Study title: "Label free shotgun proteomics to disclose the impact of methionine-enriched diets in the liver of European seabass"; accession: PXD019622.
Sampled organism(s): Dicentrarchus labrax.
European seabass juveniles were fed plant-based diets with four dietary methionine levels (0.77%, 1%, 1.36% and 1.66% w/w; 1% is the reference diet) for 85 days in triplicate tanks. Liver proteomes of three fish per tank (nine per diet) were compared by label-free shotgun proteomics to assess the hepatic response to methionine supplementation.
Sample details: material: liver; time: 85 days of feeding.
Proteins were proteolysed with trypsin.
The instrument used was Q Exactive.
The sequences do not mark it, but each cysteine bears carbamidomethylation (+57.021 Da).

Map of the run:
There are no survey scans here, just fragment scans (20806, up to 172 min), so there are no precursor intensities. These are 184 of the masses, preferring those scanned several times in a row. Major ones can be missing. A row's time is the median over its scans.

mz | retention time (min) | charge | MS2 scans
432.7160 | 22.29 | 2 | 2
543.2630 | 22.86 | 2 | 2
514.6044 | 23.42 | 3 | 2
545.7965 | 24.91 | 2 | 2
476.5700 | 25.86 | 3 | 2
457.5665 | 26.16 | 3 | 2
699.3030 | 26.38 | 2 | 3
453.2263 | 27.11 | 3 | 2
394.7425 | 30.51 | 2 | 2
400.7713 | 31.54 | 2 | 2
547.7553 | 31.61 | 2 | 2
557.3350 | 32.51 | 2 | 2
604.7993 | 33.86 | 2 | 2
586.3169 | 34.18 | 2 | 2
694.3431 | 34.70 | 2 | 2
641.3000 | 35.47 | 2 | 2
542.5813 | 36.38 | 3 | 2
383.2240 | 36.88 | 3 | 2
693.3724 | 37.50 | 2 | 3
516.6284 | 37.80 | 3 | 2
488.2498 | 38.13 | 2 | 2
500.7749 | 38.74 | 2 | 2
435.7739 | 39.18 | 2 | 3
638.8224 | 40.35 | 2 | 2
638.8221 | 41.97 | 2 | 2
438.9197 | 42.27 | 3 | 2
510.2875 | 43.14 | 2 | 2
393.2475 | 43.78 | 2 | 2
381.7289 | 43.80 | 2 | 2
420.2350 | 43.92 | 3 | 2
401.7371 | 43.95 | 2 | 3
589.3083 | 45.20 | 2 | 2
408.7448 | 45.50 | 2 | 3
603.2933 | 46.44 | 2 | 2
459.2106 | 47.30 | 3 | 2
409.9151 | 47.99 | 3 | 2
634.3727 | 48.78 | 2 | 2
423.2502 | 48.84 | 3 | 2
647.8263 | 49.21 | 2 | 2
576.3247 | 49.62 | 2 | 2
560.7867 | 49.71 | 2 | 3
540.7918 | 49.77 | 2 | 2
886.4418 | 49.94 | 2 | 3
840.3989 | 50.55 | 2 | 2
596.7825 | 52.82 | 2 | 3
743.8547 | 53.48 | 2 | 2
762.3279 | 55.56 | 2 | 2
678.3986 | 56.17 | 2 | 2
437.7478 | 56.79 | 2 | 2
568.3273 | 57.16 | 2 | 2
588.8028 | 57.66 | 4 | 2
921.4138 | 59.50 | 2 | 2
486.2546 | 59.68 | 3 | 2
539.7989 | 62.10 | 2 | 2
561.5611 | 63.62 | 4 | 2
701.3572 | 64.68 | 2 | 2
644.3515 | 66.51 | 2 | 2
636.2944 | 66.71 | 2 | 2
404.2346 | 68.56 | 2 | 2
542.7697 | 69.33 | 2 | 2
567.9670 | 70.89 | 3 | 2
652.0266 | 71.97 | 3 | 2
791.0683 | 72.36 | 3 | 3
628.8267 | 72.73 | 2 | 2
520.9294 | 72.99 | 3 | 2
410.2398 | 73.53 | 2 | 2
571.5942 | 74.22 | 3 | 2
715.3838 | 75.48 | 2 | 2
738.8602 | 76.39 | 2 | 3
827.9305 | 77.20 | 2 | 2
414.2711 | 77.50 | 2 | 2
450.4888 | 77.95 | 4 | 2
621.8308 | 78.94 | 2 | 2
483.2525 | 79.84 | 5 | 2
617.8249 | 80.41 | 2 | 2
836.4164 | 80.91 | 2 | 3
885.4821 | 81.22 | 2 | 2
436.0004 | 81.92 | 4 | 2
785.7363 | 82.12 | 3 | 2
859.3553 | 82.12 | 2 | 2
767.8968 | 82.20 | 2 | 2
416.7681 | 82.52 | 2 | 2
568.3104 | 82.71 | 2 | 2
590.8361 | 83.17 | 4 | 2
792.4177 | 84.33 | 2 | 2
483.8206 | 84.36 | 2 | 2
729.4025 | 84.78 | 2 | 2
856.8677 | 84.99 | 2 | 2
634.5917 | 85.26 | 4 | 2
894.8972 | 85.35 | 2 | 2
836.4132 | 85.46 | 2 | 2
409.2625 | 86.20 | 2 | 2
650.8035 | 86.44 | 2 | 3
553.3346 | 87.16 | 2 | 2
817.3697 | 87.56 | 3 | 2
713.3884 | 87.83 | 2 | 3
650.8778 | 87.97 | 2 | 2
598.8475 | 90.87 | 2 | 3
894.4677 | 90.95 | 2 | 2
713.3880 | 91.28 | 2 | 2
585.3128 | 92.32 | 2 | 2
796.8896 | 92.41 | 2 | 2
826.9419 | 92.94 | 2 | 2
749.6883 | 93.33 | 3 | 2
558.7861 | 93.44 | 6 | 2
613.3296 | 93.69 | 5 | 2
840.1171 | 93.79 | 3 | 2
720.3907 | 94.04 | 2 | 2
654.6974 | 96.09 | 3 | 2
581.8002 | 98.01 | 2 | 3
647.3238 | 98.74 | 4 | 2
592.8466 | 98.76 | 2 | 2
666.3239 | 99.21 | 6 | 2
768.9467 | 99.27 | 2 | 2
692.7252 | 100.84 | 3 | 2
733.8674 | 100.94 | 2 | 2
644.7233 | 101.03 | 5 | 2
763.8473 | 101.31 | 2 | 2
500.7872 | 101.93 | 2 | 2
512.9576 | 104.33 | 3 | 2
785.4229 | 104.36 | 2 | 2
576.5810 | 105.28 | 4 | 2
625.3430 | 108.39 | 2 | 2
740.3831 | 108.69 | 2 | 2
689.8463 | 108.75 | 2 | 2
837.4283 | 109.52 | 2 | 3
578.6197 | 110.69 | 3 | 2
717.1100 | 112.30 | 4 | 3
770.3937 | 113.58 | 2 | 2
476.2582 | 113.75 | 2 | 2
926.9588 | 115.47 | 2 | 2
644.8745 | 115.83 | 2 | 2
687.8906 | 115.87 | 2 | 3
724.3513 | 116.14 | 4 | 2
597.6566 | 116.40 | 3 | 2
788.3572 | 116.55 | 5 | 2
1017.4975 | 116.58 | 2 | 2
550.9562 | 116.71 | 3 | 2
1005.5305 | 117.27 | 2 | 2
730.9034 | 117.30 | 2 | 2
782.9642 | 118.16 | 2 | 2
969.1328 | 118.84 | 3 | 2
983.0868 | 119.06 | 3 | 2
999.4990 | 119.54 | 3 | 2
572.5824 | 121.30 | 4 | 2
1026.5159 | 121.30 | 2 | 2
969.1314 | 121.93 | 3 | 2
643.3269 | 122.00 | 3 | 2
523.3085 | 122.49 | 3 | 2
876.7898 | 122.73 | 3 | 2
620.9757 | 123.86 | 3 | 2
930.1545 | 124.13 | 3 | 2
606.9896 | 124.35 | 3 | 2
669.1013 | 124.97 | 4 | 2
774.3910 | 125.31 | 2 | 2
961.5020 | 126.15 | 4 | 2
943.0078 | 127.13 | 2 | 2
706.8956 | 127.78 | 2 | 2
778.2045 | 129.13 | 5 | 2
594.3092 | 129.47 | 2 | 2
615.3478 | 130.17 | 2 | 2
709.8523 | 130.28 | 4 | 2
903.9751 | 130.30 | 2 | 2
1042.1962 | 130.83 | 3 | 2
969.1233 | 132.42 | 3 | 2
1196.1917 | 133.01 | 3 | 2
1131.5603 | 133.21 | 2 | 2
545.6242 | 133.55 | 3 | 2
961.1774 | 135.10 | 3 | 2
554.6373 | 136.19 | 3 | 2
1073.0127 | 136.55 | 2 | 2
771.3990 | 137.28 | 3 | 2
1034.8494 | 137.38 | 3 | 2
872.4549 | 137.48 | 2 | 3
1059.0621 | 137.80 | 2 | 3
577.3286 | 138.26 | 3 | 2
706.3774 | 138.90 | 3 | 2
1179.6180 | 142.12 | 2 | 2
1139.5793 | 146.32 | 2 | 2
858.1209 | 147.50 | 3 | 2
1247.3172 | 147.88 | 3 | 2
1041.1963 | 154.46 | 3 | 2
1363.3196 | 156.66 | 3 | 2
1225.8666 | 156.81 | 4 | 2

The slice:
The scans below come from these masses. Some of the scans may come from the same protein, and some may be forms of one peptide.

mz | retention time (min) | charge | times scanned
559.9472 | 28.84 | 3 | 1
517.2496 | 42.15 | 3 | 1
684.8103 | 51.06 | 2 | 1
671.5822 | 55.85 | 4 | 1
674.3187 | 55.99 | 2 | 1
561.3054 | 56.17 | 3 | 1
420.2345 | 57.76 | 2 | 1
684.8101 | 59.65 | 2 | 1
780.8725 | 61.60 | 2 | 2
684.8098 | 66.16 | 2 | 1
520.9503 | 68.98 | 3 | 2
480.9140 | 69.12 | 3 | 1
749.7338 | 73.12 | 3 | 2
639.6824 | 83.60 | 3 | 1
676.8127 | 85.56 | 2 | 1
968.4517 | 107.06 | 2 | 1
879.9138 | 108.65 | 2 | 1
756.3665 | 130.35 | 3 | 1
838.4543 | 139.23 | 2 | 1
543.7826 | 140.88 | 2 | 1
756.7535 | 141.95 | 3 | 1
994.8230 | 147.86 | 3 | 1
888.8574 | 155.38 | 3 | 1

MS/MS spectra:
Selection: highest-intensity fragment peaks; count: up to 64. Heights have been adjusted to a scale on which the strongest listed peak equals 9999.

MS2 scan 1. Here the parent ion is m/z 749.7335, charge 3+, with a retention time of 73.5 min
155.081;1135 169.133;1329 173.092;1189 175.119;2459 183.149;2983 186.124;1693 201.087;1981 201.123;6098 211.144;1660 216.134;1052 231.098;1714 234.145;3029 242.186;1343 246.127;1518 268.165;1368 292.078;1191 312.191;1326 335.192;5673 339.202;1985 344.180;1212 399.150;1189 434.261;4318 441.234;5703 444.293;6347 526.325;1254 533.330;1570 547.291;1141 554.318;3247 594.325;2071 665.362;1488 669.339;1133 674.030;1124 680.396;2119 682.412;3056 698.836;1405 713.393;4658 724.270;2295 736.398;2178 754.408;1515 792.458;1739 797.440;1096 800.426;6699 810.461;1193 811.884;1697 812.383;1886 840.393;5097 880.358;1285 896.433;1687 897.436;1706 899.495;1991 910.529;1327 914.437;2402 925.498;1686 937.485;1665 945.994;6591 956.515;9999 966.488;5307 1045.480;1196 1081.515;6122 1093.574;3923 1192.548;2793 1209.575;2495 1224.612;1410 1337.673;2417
Ions assigned: no assignments
Ranking: no reliable match

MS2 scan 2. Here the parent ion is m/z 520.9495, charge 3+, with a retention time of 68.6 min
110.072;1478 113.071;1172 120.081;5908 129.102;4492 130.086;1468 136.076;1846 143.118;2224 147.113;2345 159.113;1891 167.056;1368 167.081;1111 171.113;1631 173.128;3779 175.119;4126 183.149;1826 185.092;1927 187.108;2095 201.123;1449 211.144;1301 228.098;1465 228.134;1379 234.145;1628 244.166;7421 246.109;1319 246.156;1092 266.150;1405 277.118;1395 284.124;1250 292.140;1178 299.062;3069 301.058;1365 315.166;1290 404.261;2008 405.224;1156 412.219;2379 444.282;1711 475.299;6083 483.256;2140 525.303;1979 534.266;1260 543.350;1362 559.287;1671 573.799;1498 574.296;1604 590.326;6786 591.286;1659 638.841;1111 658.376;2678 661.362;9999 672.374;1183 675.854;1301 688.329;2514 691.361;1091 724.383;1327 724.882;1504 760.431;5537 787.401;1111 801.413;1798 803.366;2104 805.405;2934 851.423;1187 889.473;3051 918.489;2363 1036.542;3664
Ions assigned:
y1 +R	175.12
y3 +TK	404.26
y4 +A	475.30
y5 +D	590.33
y6 +A	661.36
y7 +V	760.43
y8 +E	889.47
y9 +F	1036.54
y12(2+) +SVQ	675.85
y13(2+) +P	724.38
y13(3+)	483.26
b2 +LP	211.14
b5 +SVQ	525.30
b6 +F	672.37
b7 +E	801.41
y10-H2O(2+)	573.80
y10-NH3(2+)	574.30
a2	183.15
int VA-CO	143.12
int SV-CO	159.11
int PS-H2O	167.08
int VA	171.11
int PS	185.09
int SV	187.11
int VQ	228.13
int FE	277.12
int SVQ	315.17
int PSVQ	412.22
int PSVQF	559.29
int PSVQFE	688.33
imm. F	120.08
y13(2+)+i	724.88
Ranking:
  LPSVQFEVADATKR (99%)
Source protein: phosphoethanolamine N-methyltransferase (pmt, A0A8C4F0C1)

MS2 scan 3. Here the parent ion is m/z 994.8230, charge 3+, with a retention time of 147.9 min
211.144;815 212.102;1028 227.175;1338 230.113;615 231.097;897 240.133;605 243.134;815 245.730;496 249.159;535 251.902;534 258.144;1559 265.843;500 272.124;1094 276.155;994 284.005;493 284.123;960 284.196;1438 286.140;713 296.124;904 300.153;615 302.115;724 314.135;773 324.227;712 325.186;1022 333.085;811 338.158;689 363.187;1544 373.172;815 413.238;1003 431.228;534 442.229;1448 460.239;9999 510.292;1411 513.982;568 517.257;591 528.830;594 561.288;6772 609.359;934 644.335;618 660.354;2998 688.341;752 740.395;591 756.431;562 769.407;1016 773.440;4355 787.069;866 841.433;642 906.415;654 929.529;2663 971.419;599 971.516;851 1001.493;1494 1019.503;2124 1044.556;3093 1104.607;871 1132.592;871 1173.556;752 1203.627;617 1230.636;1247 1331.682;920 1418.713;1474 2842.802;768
Ions assigned:
y2 +EK	276.16
y3 +S	363.19
y4 +P	460.24
y5 +T	561.29
y6 +V	660.35
y7 +I	773.44
y9 +GV	929.53
y10 +D	1044.56
y11 +W	1230.64
y12 +T	1331.68
y13 +S	1418.71
b2 +IL	227.18
b3 +G	284.20
b8	769.41
b10 +SY	1019.50
b11 +L	1132.59
b12 +A	1203.63
y2-H2O	258.14
y4-H2O	442.23
b10-H2O	1001.49
int TE	231.10
int LE	243.13
int DGV	272.12
int TPS	286.14
int PSE-H2O	296.12
int GLE	300.15
int WD	302.12
int PSE	314.14
int LGLE	413.24
Ranking:
  ILGLEGDASYLATEMSTWDGVIVTPSEK (99%)
Source protein: DZF domain-containing protein (ilf2, A0A8C4EI33)

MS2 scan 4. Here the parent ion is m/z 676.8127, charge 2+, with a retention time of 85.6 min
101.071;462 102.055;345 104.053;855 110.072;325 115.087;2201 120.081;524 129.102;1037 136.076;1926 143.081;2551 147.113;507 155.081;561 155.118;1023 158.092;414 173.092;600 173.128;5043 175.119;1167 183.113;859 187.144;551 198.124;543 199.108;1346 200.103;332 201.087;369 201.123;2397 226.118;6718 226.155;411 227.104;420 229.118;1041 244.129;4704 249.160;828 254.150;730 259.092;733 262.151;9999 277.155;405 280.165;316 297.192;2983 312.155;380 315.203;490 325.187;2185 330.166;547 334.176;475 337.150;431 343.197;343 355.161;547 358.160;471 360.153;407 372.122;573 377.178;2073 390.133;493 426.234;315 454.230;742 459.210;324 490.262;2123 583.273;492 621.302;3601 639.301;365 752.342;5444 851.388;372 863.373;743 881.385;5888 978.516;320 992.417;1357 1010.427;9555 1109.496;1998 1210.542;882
Ions assigned:
y1 +R	175.12
y2 +S	262.15
y3 +D	377.18
y4 +L	490.26
y5 +M	621.30
y6 +M	752.34
y7 +E	881.39
y8 +E	1010.43
y9 +V	1109.50
y10 +T	1210.54
b2 +AA	143.08
b3 +T	244.13
b4 +V	343.20
y1-NH3	158.09
y3-NH3	360.15
y8-H2O	992.42
b3-H2O	226.12
b4-H2O	325.19
b5-H2O	454.23
b6-H2O	583.27
a2	115.09
a4	315.20
int AT-H2O	155.08
int AT	173.09
int TV-CO	173.13
int TV-H2O	183.11
int TV	201.12
int VE	229.12
int EE	259.09
int TVE-H2O	312.16
int TVE	330.17
int VEE	358.16
int EEM-H2O	372.12
int EEM	390.13
int TVEE	459.21
imm. E	102.06
imm. M	104.05
Ranking:
  AATVEEMMLDSR (99%)
Source protein: phosphoethanolamine N-methyltransferase (pmt, A0A8C4F0C1)

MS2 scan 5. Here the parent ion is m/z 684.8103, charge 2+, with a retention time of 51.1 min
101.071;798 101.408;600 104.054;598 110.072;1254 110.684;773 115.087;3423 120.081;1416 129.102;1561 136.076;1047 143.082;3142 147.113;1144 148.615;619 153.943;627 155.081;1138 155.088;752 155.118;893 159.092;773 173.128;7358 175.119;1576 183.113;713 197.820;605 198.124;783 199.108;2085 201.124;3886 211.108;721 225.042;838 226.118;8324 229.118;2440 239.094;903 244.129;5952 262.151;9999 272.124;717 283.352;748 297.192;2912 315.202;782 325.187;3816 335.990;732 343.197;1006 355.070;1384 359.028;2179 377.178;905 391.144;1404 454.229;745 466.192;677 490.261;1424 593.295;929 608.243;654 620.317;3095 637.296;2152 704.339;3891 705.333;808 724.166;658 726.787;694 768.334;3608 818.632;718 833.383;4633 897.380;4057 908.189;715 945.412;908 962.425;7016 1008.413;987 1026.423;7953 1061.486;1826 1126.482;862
Compared with scan 4, the neutral mass is about 16.00 Da heavier. Recurring here: scan 4's b2, b3, b4, y1, y2, y3 and y4. Shifted by that mass: scan 4's y5 to 637.30, y6 to 768.33, y7 to 897.38, y8 to 1026.42.
Ions assigned:
y1 +R	175.12
y2 +S	262.15
y3 +D	377.18
y4 +L	490.26
y5 +M(+15.99)	637.30
y6 +M	768.33
y7 +E	897.38
y8 +E	1026.42
b2 +AA	143.08
b3 +T	244.13
b4 +V	343.20
y6-CH4SO	704.34
y7-CH4SO	833.38
y8-CH4SO	962.43
y8-H2O	1008.41
y9-CH4SO	1061.49
b3-H2O	226.12
b4-H2O	325.19
b5-H2O	454.23
a2	115.09
a4	315.20
int TV-CO	173.13
int TV-H2O	183.11
int TV	201.12
int VE-H2O	211.11
int VE	229.12
imm. M	104.05
Ranking:
  AATVEEMM(+15.99)LDSR (98%)
Source protein: phosphoethanolamine N-methyltransferase (pmt, A0A8C4F0C1)

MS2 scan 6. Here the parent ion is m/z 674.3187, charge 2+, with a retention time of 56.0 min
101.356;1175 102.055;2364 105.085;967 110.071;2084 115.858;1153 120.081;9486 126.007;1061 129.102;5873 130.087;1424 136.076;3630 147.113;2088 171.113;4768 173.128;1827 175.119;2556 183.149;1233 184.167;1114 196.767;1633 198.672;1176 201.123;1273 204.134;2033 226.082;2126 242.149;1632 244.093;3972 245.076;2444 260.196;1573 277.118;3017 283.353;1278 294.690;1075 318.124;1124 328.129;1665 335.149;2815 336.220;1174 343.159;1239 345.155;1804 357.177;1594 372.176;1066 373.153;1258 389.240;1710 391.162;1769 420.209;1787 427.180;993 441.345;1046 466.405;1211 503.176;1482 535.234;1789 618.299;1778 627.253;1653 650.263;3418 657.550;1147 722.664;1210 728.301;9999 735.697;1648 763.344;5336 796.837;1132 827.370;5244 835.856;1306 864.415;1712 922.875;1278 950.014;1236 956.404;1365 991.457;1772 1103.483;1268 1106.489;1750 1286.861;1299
Ions assigned:
y1 +K	147.11
y2 +G	204.13
y4 +TD	420.21
y5 +D	535.23
y6 +D	650.26
y7 +I	763.34
y9 +EV	991.46
y10 +D	1106.49
b2 +IG	171.11
b3 +A	242.15
b4 +D	357.18
y1-H2O	129.10
y1-NH3	130.09
int GAD	244.09
imm. E	102.06
Ranking:
  IGADEVIDDTDGK (99%)
Source protein: Peptidyl-prolyl cis-trans isomerase (ppil4, A0A8C4GSY1)

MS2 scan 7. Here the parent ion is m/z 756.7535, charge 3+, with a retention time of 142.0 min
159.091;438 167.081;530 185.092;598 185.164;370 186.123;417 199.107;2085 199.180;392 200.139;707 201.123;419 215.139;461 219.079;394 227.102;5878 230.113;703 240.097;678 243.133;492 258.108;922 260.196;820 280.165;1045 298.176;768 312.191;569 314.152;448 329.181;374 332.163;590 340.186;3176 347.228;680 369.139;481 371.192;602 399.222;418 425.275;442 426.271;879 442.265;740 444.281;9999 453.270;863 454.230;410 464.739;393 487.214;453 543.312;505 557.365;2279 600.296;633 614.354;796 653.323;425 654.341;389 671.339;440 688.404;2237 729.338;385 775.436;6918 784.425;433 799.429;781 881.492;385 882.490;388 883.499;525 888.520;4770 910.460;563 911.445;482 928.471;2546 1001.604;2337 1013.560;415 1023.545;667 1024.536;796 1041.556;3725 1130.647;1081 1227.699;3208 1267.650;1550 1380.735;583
Ions assigned:
y2 +LK	260.20
y3 +S	347.23
y4 +P	444.28
y5 +L	557.37
y6 +M	688.40
y7 +S	775.44
y8 +L	888.52
y9 +I	1001.60
y10 +E	1130.65
y11 +P	1227.70
y11(2+)	614.35
b2 +AK	200.14
b3 +E	329.18
b4 +L	442.27
b5 +T	543.31
b7 +QQ	799.43
b8 +E	928.47
b8(2+)	464.74
b9 +L	1041.56
b11 +PE	1267.65
b12 +I	1380.74
y4-H2O	426.27
b6-NH3	654.34
b8-H2O	910.46
b8-NH3	911.45
b9-H2O	1023.55
b9-NH3	1024.54
a9	1013.56
int PS-H2O	167.08
int PS	185.09
int PE-CO	199.11
int LS	201.12
int LT	215.14
int SM	219.08
int PE	227.10
int TQ	230.11
int QE-H2O	240.10
int EL	243.13
int QE	258.11
int LPS-H2O	280.17
int LPS	298.18
int LSM-H2O	314.15
int LSM	332.16
int ELP	340.19
int QEL	371.19
int LPEI	453.27
int TQQE	487.21
int PEILSM	671.34
Ranking:
  AKELTQQELPEILSMLPSLK (99%)
Source protein: phosphoethanolamine N-methyltransferase (pmt, A0A8C4F0C1)

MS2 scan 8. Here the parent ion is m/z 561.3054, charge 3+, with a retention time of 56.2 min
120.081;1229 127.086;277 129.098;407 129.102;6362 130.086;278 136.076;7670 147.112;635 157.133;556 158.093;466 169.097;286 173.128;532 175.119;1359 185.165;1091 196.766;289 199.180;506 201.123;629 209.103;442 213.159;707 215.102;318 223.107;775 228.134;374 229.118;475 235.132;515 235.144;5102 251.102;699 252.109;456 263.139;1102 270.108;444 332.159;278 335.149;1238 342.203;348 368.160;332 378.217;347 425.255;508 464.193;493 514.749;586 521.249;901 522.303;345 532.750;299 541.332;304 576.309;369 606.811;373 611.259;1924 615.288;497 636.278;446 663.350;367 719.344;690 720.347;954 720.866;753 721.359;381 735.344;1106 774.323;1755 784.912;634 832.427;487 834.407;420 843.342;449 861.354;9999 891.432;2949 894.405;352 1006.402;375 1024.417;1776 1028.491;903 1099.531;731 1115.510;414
Ions assigned:
y1 +R	175.12
y4 +NMT	521.25
y5 +D	636.28
y6 +V	735.34
y7 +V	834.41
y8 +G	891.43
y9 +H	1028.49
y9(2+)	514.75
y10 +A	1099.53
y11(2+) +L	606.81
y12(2+) +L	663.35
y13(2+) +D	720.87
y14(2+) +K	784.91
y1-NH3	158.09
Ranking:
  IKDLLAHGVVDNMTR (99%)
Source protein: Leukocyte elastase inhibitor (ILEU, E6ZI89)

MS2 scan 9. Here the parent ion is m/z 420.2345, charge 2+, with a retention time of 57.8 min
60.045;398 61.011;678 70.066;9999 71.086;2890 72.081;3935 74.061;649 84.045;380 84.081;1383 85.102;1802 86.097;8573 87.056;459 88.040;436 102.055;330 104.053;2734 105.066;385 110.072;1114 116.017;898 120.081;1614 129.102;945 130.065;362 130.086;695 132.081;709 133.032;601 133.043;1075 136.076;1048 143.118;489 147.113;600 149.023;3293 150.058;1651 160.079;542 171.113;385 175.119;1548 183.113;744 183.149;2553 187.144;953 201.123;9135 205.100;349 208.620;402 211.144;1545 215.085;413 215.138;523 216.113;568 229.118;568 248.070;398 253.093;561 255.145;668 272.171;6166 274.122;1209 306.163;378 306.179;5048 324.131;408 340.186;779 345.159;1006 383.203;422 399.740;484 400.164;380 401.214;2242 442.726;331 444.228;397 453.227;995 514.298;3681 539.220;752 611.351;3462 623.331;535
Ions assigned:
y1 +R	175.12
y2 +P	272.17
y3 +E	401.21
y4 +L	514.30
y5 +P	611.35
y5(2+)	306.18
b2 +DL	229.12
y2-NH3	255.15
y3-H2O	383.20
a1	88.04
a2	201.12
int LP-CO	183.15
int LP	211.14
int PLE	340.19
imm. P	70.07
imm. E-H2O	84.05
imm. L/I	86.10
imm. E	102.06
Ranking:
  DLPLEPR (99%)
Source protein: Antithrombin-III (serpinc1, A0A8P4GC31)

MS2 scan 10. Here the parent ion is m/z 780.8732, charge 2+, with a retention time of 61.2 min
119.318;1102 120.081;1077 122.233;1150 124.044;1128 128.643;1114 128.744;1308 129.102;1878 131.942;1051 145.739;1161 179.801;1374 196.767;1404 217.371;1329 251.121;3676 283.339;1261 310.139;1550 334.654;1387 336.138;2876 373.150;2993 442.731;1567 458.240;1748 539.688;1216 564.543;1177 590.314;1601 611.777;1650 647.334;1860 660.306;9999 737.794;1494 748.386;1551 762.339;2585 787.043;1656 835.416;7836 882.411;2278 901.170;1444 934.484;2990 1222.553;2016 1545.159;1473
Ions assigned:
y6	590.31
y7 +G	647.33
y8 +T	748.39
y9 +S	835.42
y10 +V	934.48
b3 +MFG	336.14
y1-H2O	129.10
a2	251.12
imm. F	120.08
Ranking:
  MFGAGYVSTGGPSTTK (90%)
Source protein: phosphoethanolamine N-methyltransferase (pmt, A0A8C4F0C1)

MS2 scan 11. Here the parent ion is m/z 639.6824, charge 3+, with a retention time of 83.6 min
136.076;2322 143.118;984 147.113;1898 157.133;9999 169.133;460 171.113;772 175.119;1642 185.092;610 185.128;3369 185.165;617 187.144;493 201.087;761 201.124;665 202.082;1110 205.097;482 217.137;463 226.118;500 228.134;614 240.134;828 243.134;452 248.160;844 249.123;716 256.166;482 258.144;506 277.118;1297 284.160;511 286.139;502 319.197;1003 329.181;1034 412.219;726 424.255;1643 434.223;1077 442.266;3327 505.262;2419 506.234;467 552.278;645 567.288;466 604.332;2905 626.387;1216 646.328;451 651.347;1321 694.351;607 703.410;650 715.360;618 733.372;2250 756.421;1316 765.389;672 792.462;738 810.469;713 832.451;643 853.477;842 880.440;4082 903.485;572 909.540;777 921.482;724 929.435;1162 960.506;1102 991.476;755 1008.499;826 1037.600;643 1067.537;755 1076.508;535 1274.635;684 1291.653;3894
Ions assigned:
y1 +K	147.11
y2 +T	248.16
y3 +A	319.20
y4 +D	434.22
y5 +A	505.26
y6 +V	604.33
y7 +E	733.37
y8 +F	880.44
y9 +Q	1008.50
y12 +PSV	1291.65
y12(2+)	646.33
b2 +AI	185.13
b3 +A	256.17
b6 +EKL	626.39
b8 +PS	810.47
b9 +V	909.54
b10 +Q	1037.60
y7-H2O	715.36
y9-NH3	991.48
y12-NH3	1274.64
b8-H2O	792.46
a2	157.13
int VA-CO	143.12
int VA	171.11
int PS	185.09
int AE	201.09
int VQ	228.13
int EK-H2O	240.13
int FE-CO	249.12
int EK	258.14
int FE	277.12
int PSV	284.16
int VAD	286.14
int AEK	329.18
int PSVQ	412.22
int IAEK	442.27
Ranking:
  AIAEKLPSVQFEVADATK (99%)
Source protein: phosphoethanolamine N-methyltransferase (pmt, A0A8C4F0C1)

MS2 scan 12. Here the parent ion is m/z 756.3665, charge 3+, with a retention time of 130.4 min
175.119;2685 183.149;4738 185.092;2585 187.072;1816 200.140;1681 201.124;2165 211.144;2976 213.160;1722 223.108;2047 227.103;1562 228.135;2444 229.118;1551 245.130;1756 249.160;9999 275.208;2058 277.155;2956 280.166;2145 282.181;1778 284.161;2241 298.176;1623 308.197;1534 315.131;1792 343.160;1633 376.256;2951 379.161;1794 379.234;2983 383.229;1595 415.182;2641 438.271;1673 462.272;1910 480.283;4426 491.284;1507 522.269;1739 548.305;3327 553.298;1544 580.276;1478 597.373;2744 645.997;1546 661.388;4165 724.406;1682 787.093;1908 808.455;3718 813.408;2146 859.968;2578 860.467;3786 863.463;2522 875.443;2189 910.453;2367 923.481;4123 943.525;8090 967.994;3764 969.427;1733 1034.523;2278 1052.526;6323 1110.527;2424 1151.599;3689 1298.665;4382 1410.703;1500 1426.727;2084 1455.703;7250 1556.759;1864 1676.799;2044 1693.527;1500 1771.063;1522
Ions assigned:
y2 +KK	275.21
y3 +T	376.26
y4 +D	491.28
y5 +G	548.31
y6 +L	661.39
y7 +F	808.46
y8 +D	923.48
y9 +E	1052.53
y10 +V	1151.60
y11 +F	1298.67
y12 +Q	1426.73
y14 +SY	1676.80
b2 +LY	277.16
b8	969.43
y9-H2O	1034.52
a2	249.16
int GEQ	315.13
int QSY	379.16
Ranking:
  LYGEQSYQFVEDFLGDTKK (99%)
Source protein: Leukocyte elastase inhibitor (ILEU, E6ZI89)

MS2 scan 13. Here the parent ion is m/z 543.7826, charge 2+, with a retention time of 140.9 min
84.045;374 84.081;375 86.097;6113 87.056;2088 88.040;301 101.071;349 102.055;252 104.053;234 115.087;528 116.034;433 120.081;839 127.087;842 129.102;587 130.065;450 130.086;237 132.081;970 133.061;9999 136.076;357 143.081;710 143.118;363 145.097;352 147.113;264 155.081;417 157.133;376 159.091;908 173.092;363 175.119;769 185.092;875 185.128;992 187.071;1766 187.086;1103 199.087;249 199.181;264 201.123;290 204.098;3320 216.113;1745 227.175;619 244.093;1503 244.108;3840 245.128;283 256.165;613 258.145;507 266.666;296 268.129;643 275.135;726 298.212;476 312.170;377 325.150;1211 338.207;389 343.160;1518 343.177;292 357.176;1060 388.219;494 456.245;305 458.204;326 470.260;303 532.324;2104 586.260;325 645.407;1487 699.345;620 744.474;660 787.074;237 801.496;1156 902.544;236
Ions assigned:
y1 +N	133.06
y2 +A	204.10
y3 +A	275.14
y4 +L	388.22
b2 +GW	244.11
b3 +V	343.18
b4 +D	458.20
b5 +Q	586.26
b6 +I	699.35
y1-NH3	116.03
y2-NH3	187.07
a2	216.11
int AA-CO	115.09
int AA	143.08
int LA-CO	157.13
int LA	185.13
int IL-CO	199.18
int IL	227.18
int DQ	244.09
int LAA	256.17
int ILA	298.21
int VDQ	343.16
int DQI	357.18
int VDQI	456.25
int DQIL	470.26
imm. Q-NH3	84.05
imm. L/I	86.10
imm. N	87.06
imm. D	88.04
imm. Q	101.07
imm. W	159.09
Ranking:
  GWVDQILAAN (99%)
Source protein: chymotrypsin (LOC127351038, A0A8C4HM90)

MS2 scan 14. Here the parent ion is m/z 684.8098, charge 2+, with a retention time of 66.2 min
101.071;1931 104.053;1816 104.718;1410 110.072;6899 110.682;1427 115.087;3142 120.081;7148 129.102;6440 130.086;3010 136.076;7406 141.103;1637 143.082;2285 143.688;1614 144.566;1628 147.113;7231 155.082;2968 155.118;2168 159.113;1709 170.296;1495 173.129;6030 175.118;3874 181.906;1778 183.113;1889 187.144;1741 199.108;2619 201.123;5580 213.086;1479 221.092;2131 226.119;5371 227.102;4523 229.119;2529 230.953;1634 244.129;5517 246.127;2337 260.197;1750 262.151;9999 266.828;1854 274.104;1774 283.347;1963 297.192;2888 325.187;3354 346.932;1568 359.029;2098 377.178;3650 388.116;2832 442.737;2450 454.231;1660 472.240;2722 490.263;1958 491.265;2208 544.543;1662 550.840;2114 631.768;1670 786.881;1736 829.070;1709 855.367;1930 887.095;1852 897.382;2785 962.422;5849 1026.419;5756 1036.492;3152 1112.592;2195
The same precursor as scan 5, but 15 min later. A modification may sit on another residue here, which would move the fragments between the two sites. Recurring here: scan 5's b2, b3, y1, y2, y3, y4, y7 and y8.
Ions assigned:
y1 +R	175.12
y2 +S	262.15
y3 +D	377.18
y4 +L	490.26
y7 +EM(+15.99)M	897.38
y8 +E	1026.42
b2 +AA	143.08
b3 +T	244.13
b5 +VE	472.24
y8-CH4SO	962.42
b3-H2O	226.12
b4-H2O	325.19
b5-H2O	454.23
a2	115.09
imm. M	104.05
Ranking:
  AATVEEM(+15.99)MLDSR (65%)
  AATVEEMM(+15.99)LDSR (35%)
The site of the modification is ambiguous.
Source protein: phosphoethanolamine N-methyltransferase (pmt, A0A8C4F0C1)

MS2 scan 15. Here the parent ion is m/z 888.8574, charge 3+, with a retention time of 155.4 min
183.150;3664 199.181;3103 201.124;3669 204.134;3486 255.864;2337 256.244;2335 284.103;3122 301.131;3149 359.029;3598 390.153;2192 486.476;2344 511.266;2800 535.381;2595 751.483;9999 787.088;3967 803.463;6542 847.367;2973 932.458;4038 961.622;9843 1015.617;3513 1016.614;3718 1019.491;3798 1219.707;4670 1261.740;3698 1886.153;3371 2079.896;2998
Ions assigned:
y2 +GK	204.13
y9	803.46
y11 +VL	1015.62
y13 +GF	1219.71
b7	751.48
b9 +PL	961.62
b11 +WN	1261.74
int WN	301.13
int PLWN	511.27
y11+i	1016.61
Ranking:
  VRPTALLPLWNIAGFVLGASSALLGK (90%)
Source protein: 5-demethoxyubiquinone hydroxylase, mitochondrial (COQ7, A0A8C4HZ13)

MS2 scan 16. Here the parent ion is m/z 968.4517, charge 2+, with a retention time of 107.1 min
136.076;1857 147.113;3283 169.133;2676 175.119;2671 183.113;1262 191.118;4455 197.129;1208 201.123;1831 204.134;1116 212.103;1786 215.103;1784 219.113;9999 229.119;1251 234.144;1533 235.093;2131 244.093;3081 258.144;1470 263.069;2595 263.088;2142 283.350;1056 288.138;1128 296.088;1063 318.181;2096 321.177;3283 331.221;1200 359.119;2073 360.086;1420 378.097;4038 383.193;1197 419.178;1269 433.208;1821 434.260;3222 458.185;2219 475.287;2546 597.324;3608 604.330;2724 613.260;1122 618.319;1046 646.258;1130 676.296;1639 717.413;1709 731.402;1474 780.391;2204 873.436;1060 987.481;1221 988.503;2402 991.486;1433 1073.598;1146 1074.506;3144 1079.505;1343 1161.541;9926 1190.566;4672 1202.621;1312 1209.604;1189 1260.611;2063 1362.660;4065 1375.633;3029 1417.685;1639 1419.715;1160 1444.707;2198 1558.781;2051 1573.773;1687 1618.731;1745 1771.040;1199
Ions assigned:
y1 +K	147.11
y2 +S	234.14
y3 +S	321.18
y4 +L	434.26
y5 +Y	597.32
y7 +FE	873.44
y8 +N	987.48
y9 +S	1074.51
y10 +S	1161.54
y11 +V	1260.61
y12 +D	1375.63
y14 +DQ	1618.73
b2 +FA	219.11
b3 +V	318.18
b4 +D	433.21
b6 +QD	676.30
a2	191.12
int LS-H2O	183.11
int LS	201.12
int VD	215.10
int DQ	244.09
int DQD	359.12
int VDQD	458.19
imm. Y	136.08
Ranking:
  FAVDQDVSSNFEYLSSK (99%)
Source protein: Protein ref(2)P (A0A8P4KS53)

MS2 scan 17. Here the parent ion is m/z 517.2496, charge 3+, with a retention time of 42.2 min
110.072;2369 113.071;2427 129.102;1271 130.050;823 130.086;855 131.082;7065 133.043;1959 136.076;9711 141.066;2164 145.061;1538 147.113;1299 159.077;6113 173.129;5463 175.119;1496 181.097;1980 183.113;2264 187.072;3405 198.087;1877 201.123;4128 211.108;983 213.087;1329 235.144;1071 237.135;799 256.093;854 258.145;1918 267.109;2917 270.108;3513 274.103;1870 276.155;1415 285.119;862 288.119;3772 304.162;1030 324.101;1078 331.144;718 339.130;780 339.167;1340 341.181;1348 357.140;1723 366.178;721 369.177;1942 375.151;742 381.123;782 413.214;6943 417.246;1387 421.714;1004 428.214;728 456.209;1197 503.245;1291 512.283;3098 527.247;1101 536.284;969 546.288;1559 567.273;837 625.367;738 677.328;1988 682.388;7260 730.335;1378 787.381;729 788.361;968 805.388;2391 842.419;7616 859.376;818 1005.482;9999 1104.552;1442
Ions assigned:
y1 +K	147.11
y2 +E	276.16
y3 +H	413.21
y4 +V	512.28
y5 +L	625.37
y6 +G	682.39
y7 +C	842.42
y7(2+)	421.71
y8 +Y	1005.48
y8(2+)	503.25
y9 +V	1104.55
b2 +AS	159.08
y1-H2O	129.10
y1-NH3	130.09
y2-H2O	258.15
b2-H2O	141.07
b3-H2O	198.09
b6-H2O	527.25
a2	131.08
int SG	145.06
int TV-CO	173.13
int TV-H2O	183.11
int GE	187.07
int TV	201.12
int VH	237.14
int SGE-H2O	256.09
int HE	267.11
int GET-H2O	270.11
int SGE	274.10
int GET	288.12
int YC	324.10
int CGL	331.14
int VHE	366.18
int SGET	375.15
int YCG	381.12
imm. H	110.07
imm. C(cam)	133.04
imm. Y	136.08
Ranking:
  ASGETVYCGLVHEK (99%)
Source protein: 60S ribosomal protein L18a (rpl18a, A0A8C4DVC3)

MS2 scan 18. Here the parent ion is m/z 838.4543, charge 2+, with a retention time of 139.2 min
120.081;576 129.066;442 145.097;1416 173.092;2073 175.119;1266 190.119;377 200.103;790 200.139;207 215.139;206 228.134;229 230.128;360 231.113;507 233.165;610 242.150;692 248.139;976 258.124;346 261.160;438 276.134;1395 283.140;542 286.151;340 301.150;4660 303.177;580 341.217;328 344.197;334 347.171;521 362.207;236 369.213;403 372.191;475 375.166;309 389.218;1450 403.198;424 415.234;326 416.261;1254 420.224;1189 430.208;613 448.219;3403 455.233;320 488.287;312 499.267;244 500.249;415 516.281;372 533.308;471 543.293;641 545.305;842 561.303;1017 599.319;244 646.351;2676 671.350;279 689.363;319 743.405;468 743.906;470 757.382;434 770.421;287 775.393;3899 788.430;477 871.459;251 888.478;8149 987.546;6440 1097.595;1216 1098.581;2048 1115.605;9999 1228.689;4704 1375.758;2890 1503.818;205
Ions assigned:
y1 +R	175.12
y2 +Q	303.18
y3 +L	416.26
y4 +E	545.31
y5 +T	646.35
y6 +E	775.39
y7 +I	888.48
y8 +V	987.55
y9 +Q	1115.61
y10 +I	1228.69
y11 +F	1375.76
y12 +Q	1503.82
b2 +TA	173.09
b3 +Q	301.15
b4 +F	448.22
b5 +I	561.30
b6 +Q	689.36
b7 +V	788.43
y2-NH3	286.15
y6-H2O	757.38
y7-NH3	871.46
y9-H2O	1097.60
y9-NH3	1098.58
y12-H2O(2+)	743.41
y12-NH3(2+)	743.91
b3-H2O	283.14
b4-H2O	430.21
b5-H2O	543.29
b6-H2O	671.35
b7-H2O	770.42
a2	145.10
a4	420.22
a5	533.31
int AQ	200.10
int QV-CO	200.14
int QV	228.13
int FI-CO	233.17
int IQ	242.15
int QF-CO	248.14
int FI	261.16
int QF	276.13
int IQV	341.22
int AQF	347.17
int QFI	389.22
int FIQV	488.29
imm. F	120.08
Ranking:
  TAQFIQVIETELQR (99%)
Source protein: phosphoethanolamine N-methyltransferase (pmt, A0A8C4F0C1)

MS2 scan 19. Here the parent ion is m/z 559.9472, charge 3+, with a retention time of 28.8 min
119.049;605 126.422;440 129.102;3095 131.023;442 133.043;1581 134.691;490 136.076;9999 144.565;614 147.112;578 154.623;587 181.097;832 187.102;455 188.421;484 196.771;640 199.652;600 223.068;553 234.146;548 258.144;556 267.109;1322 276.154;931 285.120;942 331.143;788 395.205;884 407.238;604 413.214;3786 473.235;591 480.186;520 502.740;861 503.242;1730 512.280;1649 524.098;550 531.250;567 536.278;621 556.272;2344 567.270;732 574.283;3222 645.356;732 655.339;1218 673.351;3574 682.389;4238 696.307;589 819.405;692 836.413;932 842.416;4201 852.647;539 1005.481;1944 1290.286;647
Relative to scan 17, this peptide measures about 128.09 Da heavier. The peaks in common include that scan's y1, y2, y3, y4, y6, y7, y8 and y8(2+).
Ions assigned:
y1 +K	147.11
y2 +E	276.15
y3 +H	413.21
y4 +V	512.28
y6 +GL	682.39
y7 +C	842.42
y8 +Y	1005.48
y8(2+)	503.24
b5	473.24
b6 +T	574.28
b7 +V	673.35
b8 +Y	836.41
y1-H2O	129.10
y2-H2O	258.14
y3-H2O	395.21
b6-H2O	556.27
b7-H2O	655.34
a7	645.36
int HE	267.11
int CGL	331.14
int GLVH	407.24
imm. C(cam)	133.04
imm. Y	136.08
Ranking:
  KASGETVYCGLVHEK (99%)
Source protein: 60S ribosomal protein L18a (rpl18a, A0A8C4DVC3)

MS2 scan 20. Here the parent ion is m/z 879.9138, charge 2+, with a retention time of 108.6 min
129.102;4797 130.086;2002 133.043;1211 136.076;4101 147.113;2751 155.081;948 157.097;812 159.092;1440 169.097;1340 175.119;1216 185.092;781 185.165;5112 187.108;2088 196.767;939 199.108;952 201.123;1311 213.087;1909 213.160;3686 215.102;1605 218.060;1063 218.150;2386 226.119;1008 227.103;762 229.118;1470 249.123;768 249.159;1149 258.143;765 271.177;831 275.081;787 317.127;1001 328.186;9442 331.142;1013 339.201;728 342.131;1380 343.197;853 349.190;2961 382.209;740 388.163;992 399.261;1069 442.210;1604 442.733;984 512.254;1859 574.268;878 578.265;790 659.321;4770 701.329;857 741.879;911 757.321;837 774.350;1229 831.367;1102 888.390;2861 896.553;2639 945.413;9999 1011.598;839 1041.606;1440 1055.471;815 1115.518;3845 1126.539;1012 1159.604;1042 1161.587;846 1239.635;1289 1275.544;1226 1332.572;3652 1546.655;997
Ions assigned:
y1 +K	147.11
y2 +A	218.15
y3 +M	349.19
y4 +Y	512.25
y5 +F	659.32
y6 +D	774.35
y7 +G	831.37
y8 +G	888.39
y9 +G	945.41
y11 +GI	1115.52
y12 +C	1275.54
y13 +G	1332.57
y15 +DV	1546.66
b2 +VL	213.16
b3 +D	328.19
b7	701.33
y1-H2O	129.10
y1-NH3	130.09
y2-NH3	201.12
y6-NH3	757.32
a2	185.17
int VG	157.10
int DV-CO	187.11
int DV	215.10
int GC	218.06
int LD	229.12
int GCG	275.08
int VGC	317.13
int CGI	331.14
int GCGI	388.16
imm. C(cam)	133.04
imm. Y	136.08
Ranking:
  VLDVGCGIGGGDFYMAK (99%)
Source protein: phosphoethanolamine N-methyltransferase (pmt, A0A8C4F0C1)

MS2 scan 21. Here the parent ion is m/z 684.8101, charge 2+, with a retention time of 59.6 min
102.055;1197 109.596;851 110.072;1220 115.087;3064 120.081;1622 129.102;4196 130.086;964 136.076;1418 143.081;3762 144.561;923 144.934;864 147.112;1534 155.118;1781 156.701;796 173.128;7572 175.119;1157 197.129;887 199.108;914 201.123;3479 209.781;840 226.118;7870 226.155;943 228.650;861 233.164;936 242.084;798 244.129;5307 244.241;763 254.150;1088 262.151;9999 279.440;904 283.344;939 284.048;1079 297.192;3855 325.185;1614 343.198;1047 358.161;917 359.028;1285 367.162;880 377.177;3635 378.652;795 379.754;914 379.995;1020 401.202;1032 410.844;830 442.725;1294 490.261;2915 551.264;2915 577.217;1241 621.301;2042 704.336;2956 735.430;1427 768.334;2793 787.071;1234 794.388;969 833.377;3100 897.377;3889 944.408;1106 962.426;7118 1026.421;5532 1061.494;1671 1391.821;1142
The same precursor as scan 5, but 9 min later. A modification may sit on another residue here, which would move the fragments between the two sites. Recurring here: that scan's b4, y1, y2, y3, y4, y6, y7 and y8.
Ions assigned:
y1 +R	175.12
y2 +S	262.15
y3 +D	377.18
y4 +L	490.26
y5 +M	621.30
y6 +M(+15.99)	768.33
y7 +E	897.38
y8 +E	1026.42
b2 +AA	143.08
b3 +T	244.13
b4 +V	343.20
y6-CH4SO	704.34
y7-CH4SO	833.38
y8-CH4SO	962.43
y9-CH4SO	1061.49
b3-H2O	226.12
b4-H2O	325.19
a2	115.09
int TV-CO	173.13
int TV	201.12
int VEE	358.16
int ATVE	401.20
imm. E	102.06
Ranking:
  AATVEEM(+15.99)MLDSR (98%)
Source protein: phosphoethanolamine N-methyltransferase (pmt, A0A8C4F0C1)

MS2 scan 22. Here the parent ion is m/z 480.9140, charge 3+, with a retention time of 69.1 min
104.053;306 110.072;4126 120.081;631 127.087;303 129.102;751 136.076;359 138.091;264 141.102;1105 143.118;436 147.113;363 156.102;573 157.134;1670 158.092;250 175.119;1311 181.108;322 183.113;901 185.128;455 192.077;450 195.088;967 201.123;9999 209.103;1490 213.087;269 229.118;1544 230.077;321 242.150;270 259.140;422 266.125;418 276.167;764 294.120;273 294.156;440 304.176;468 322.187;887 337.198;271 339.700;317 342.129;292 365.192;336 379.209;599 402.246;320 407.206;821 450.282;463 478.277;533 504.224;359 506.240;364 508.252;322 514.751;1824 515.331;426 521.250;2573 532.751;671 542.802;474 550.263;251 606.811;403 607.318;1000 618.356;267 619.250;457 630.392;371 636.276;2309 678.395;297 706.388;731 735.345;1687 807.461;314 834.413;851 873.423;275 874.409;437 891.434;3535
Against scan 8, this peptide measures about 241.17 Da lighter. The peaks in common include scan 8's y1, y4, y5, y6, y7, y8, y9(2+) and y11(2+).
Ions assigned:
y1 +R	175.12
y2 +T	276.17
y3 +M	407.21
y4 +N	521.25
y5 +D	636.28
y6 +V	735.35
y7 +V	834.41
y8 +G	891.43
y9(2+) +H	514.75
y10(2+) +A	550.26
y11(2+) +L	606.81
b2 +DL	229.12
b6	607.32
b7 +V	706.39
y1-NH3	158.09
y2-NH3	259.14
y4-NH3	504.22
y5-NH3	619.25
y8-H2O	873.42
y8-NH3	874.41
y9-NH3(2+)	506.24
a2	201.12
a7	678.40
int LA-CO	157.13
int AH-CO	181.11
int LA	185.13
int HG	195.09
int AH	209.10
int DN	230.08
int AHG	266.13
int HGV	294.16
int LAH	322.19
int AHGV	365.19
int LAHG	379.21
imm. M	104.05
imm. H	110.07
Ranking:
  DLLAHGVVDNMTR (99%)
Source protein: Leukocyte elastase inhibitor (ILEU, E6ZI89)

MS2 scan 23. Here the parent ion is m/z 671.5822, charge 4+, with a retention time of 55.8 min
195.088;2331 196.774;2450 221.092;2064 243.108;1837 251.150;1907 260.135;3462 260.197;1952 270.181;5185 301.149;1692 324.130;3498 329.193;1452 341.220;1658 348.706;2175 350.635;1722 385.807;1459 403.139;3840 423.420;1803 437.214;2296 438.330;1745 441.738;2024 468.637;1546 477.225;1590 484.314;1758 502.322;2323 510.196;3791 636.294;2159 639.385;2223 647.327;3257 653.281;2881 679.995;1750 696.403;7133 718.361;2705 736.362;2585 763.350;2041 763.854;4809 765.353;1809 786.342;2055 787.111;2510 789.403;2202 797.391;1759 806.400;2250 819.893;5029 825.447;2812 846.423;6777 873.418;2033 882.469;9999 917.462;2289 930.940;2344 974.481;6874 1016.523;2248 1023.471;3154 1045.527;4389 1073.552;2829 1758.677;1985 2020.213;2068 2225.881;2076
Ions assigned:
y2 +IK	260.20
y4 +EL	502.32
y5 +H	639.39
y6 +G	696.40
y6(2+)	348.71
y7 +E	825.45
y8 +G	882.47
y8(2+)	441.74
y9 +Y	1045.53
b3 +GGQ	243.11
b4 +C	403.14
b6 +LH	653.28
b14(2+)	763.35
b15(2+) +I	819.89
y4-H2O	484.31
int EGH	324.13
int GHEL	437.21
Ranking:
  GGQCLHTCSLRPTGIYGEGHELIK (90%)
Source protein: Hydroxy-delta-5-steroid dehydrogenase, 3 beta- and steroid delta-isomerase (hsd3b7, A0A8C4ES60)

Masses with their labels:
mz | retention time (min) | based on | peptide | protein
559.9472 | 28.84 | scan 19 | KASGETVYCGLVHEK | rpl18a
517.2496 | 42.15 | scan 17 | ASGETVYCGLVHEK | rpl18a
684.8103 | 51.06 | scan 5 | AATVEEMM(+15.99)LDSR | pmt
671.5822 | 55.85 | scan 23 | GGQCLHTCSLRPTGIYGEGHELIK | hsd3b7
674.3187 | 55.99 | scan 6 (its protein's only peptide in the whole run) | IGADEVIDDTDGK | ppil4 (rests on one peptide)
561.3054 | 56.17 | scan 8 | IKDLLAHGVVDNMTR | ILEU
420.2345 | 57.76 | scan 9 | DLPLEPR | serpinc1
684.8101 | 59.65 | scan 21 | AATVEEM(+15.99)MLDSR | pmt
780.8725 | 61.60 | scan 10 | MFGAGYVSTGGPSTTK | pmt
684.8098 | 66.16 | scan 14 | AATVEEM(+15.99)MLDSR (site uncertain) | pmt
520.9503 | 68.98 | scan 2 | LPSVQFEVADATKR | pmt
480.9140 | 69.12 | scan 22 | DLLAHGVVDNMTR | ILEU
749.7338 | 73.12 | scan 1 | unknown | -
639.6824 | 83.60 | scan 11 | AIAEKLPSVQFEVADATK | pmt
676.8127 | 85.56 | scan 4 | AATVEEMMLDSR | pmt
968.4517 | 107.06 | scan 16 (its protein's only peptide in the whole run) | FAVDQDVSSNFEYLSSK | Protein ref(2)P (A0A8P4KS53) (rests on one peptide)
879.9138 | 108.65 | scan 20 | VLDVGCGIGGGDFYMAK | pmt
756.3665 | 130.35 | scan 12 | LYGEQSYQFVEDFLGDTKK | ILEU
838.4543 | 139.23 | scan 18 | TAQFIQVIETELQR | pmt
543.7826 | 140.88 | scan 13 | GWVDQILAAN | chymotrypsin (A0A8C4HM90)
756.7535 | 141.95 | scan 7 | AKELTQQELPEILSMLPSLK | pmt
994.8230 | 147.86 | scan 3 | ILGLEGDASYLATEMSTWDGVIVTPSEK | ilf2
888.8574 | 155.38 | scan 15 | VRPTALLPLWNIAGFVLGASSALLGK | COQ7

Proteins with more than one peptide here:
- Scans 2, 4, 5, 7, 10, 11, 14, 18, 20 and 21: 7 peptides of phosphoethanolamine N-methyltransferase (pmt, A0A8C4F0C1). These scans cover residues 22-53, 261-276, 290-306, 329-347 and 437-450 of its 496 residues.
- Scans 8, 12 and 22: 3 peptides of Leukocyte elastase inhibitor (ILEU, E6ZI89). These scans cover residues 96-114 and 148-162 of its 384 residues.
- Scans 17 and 19: 2 peptides of 60S ribosomal protein L18a (rpl18a, A0A8C4DVC3). These scans cover residues 57-71 of its 177 residues.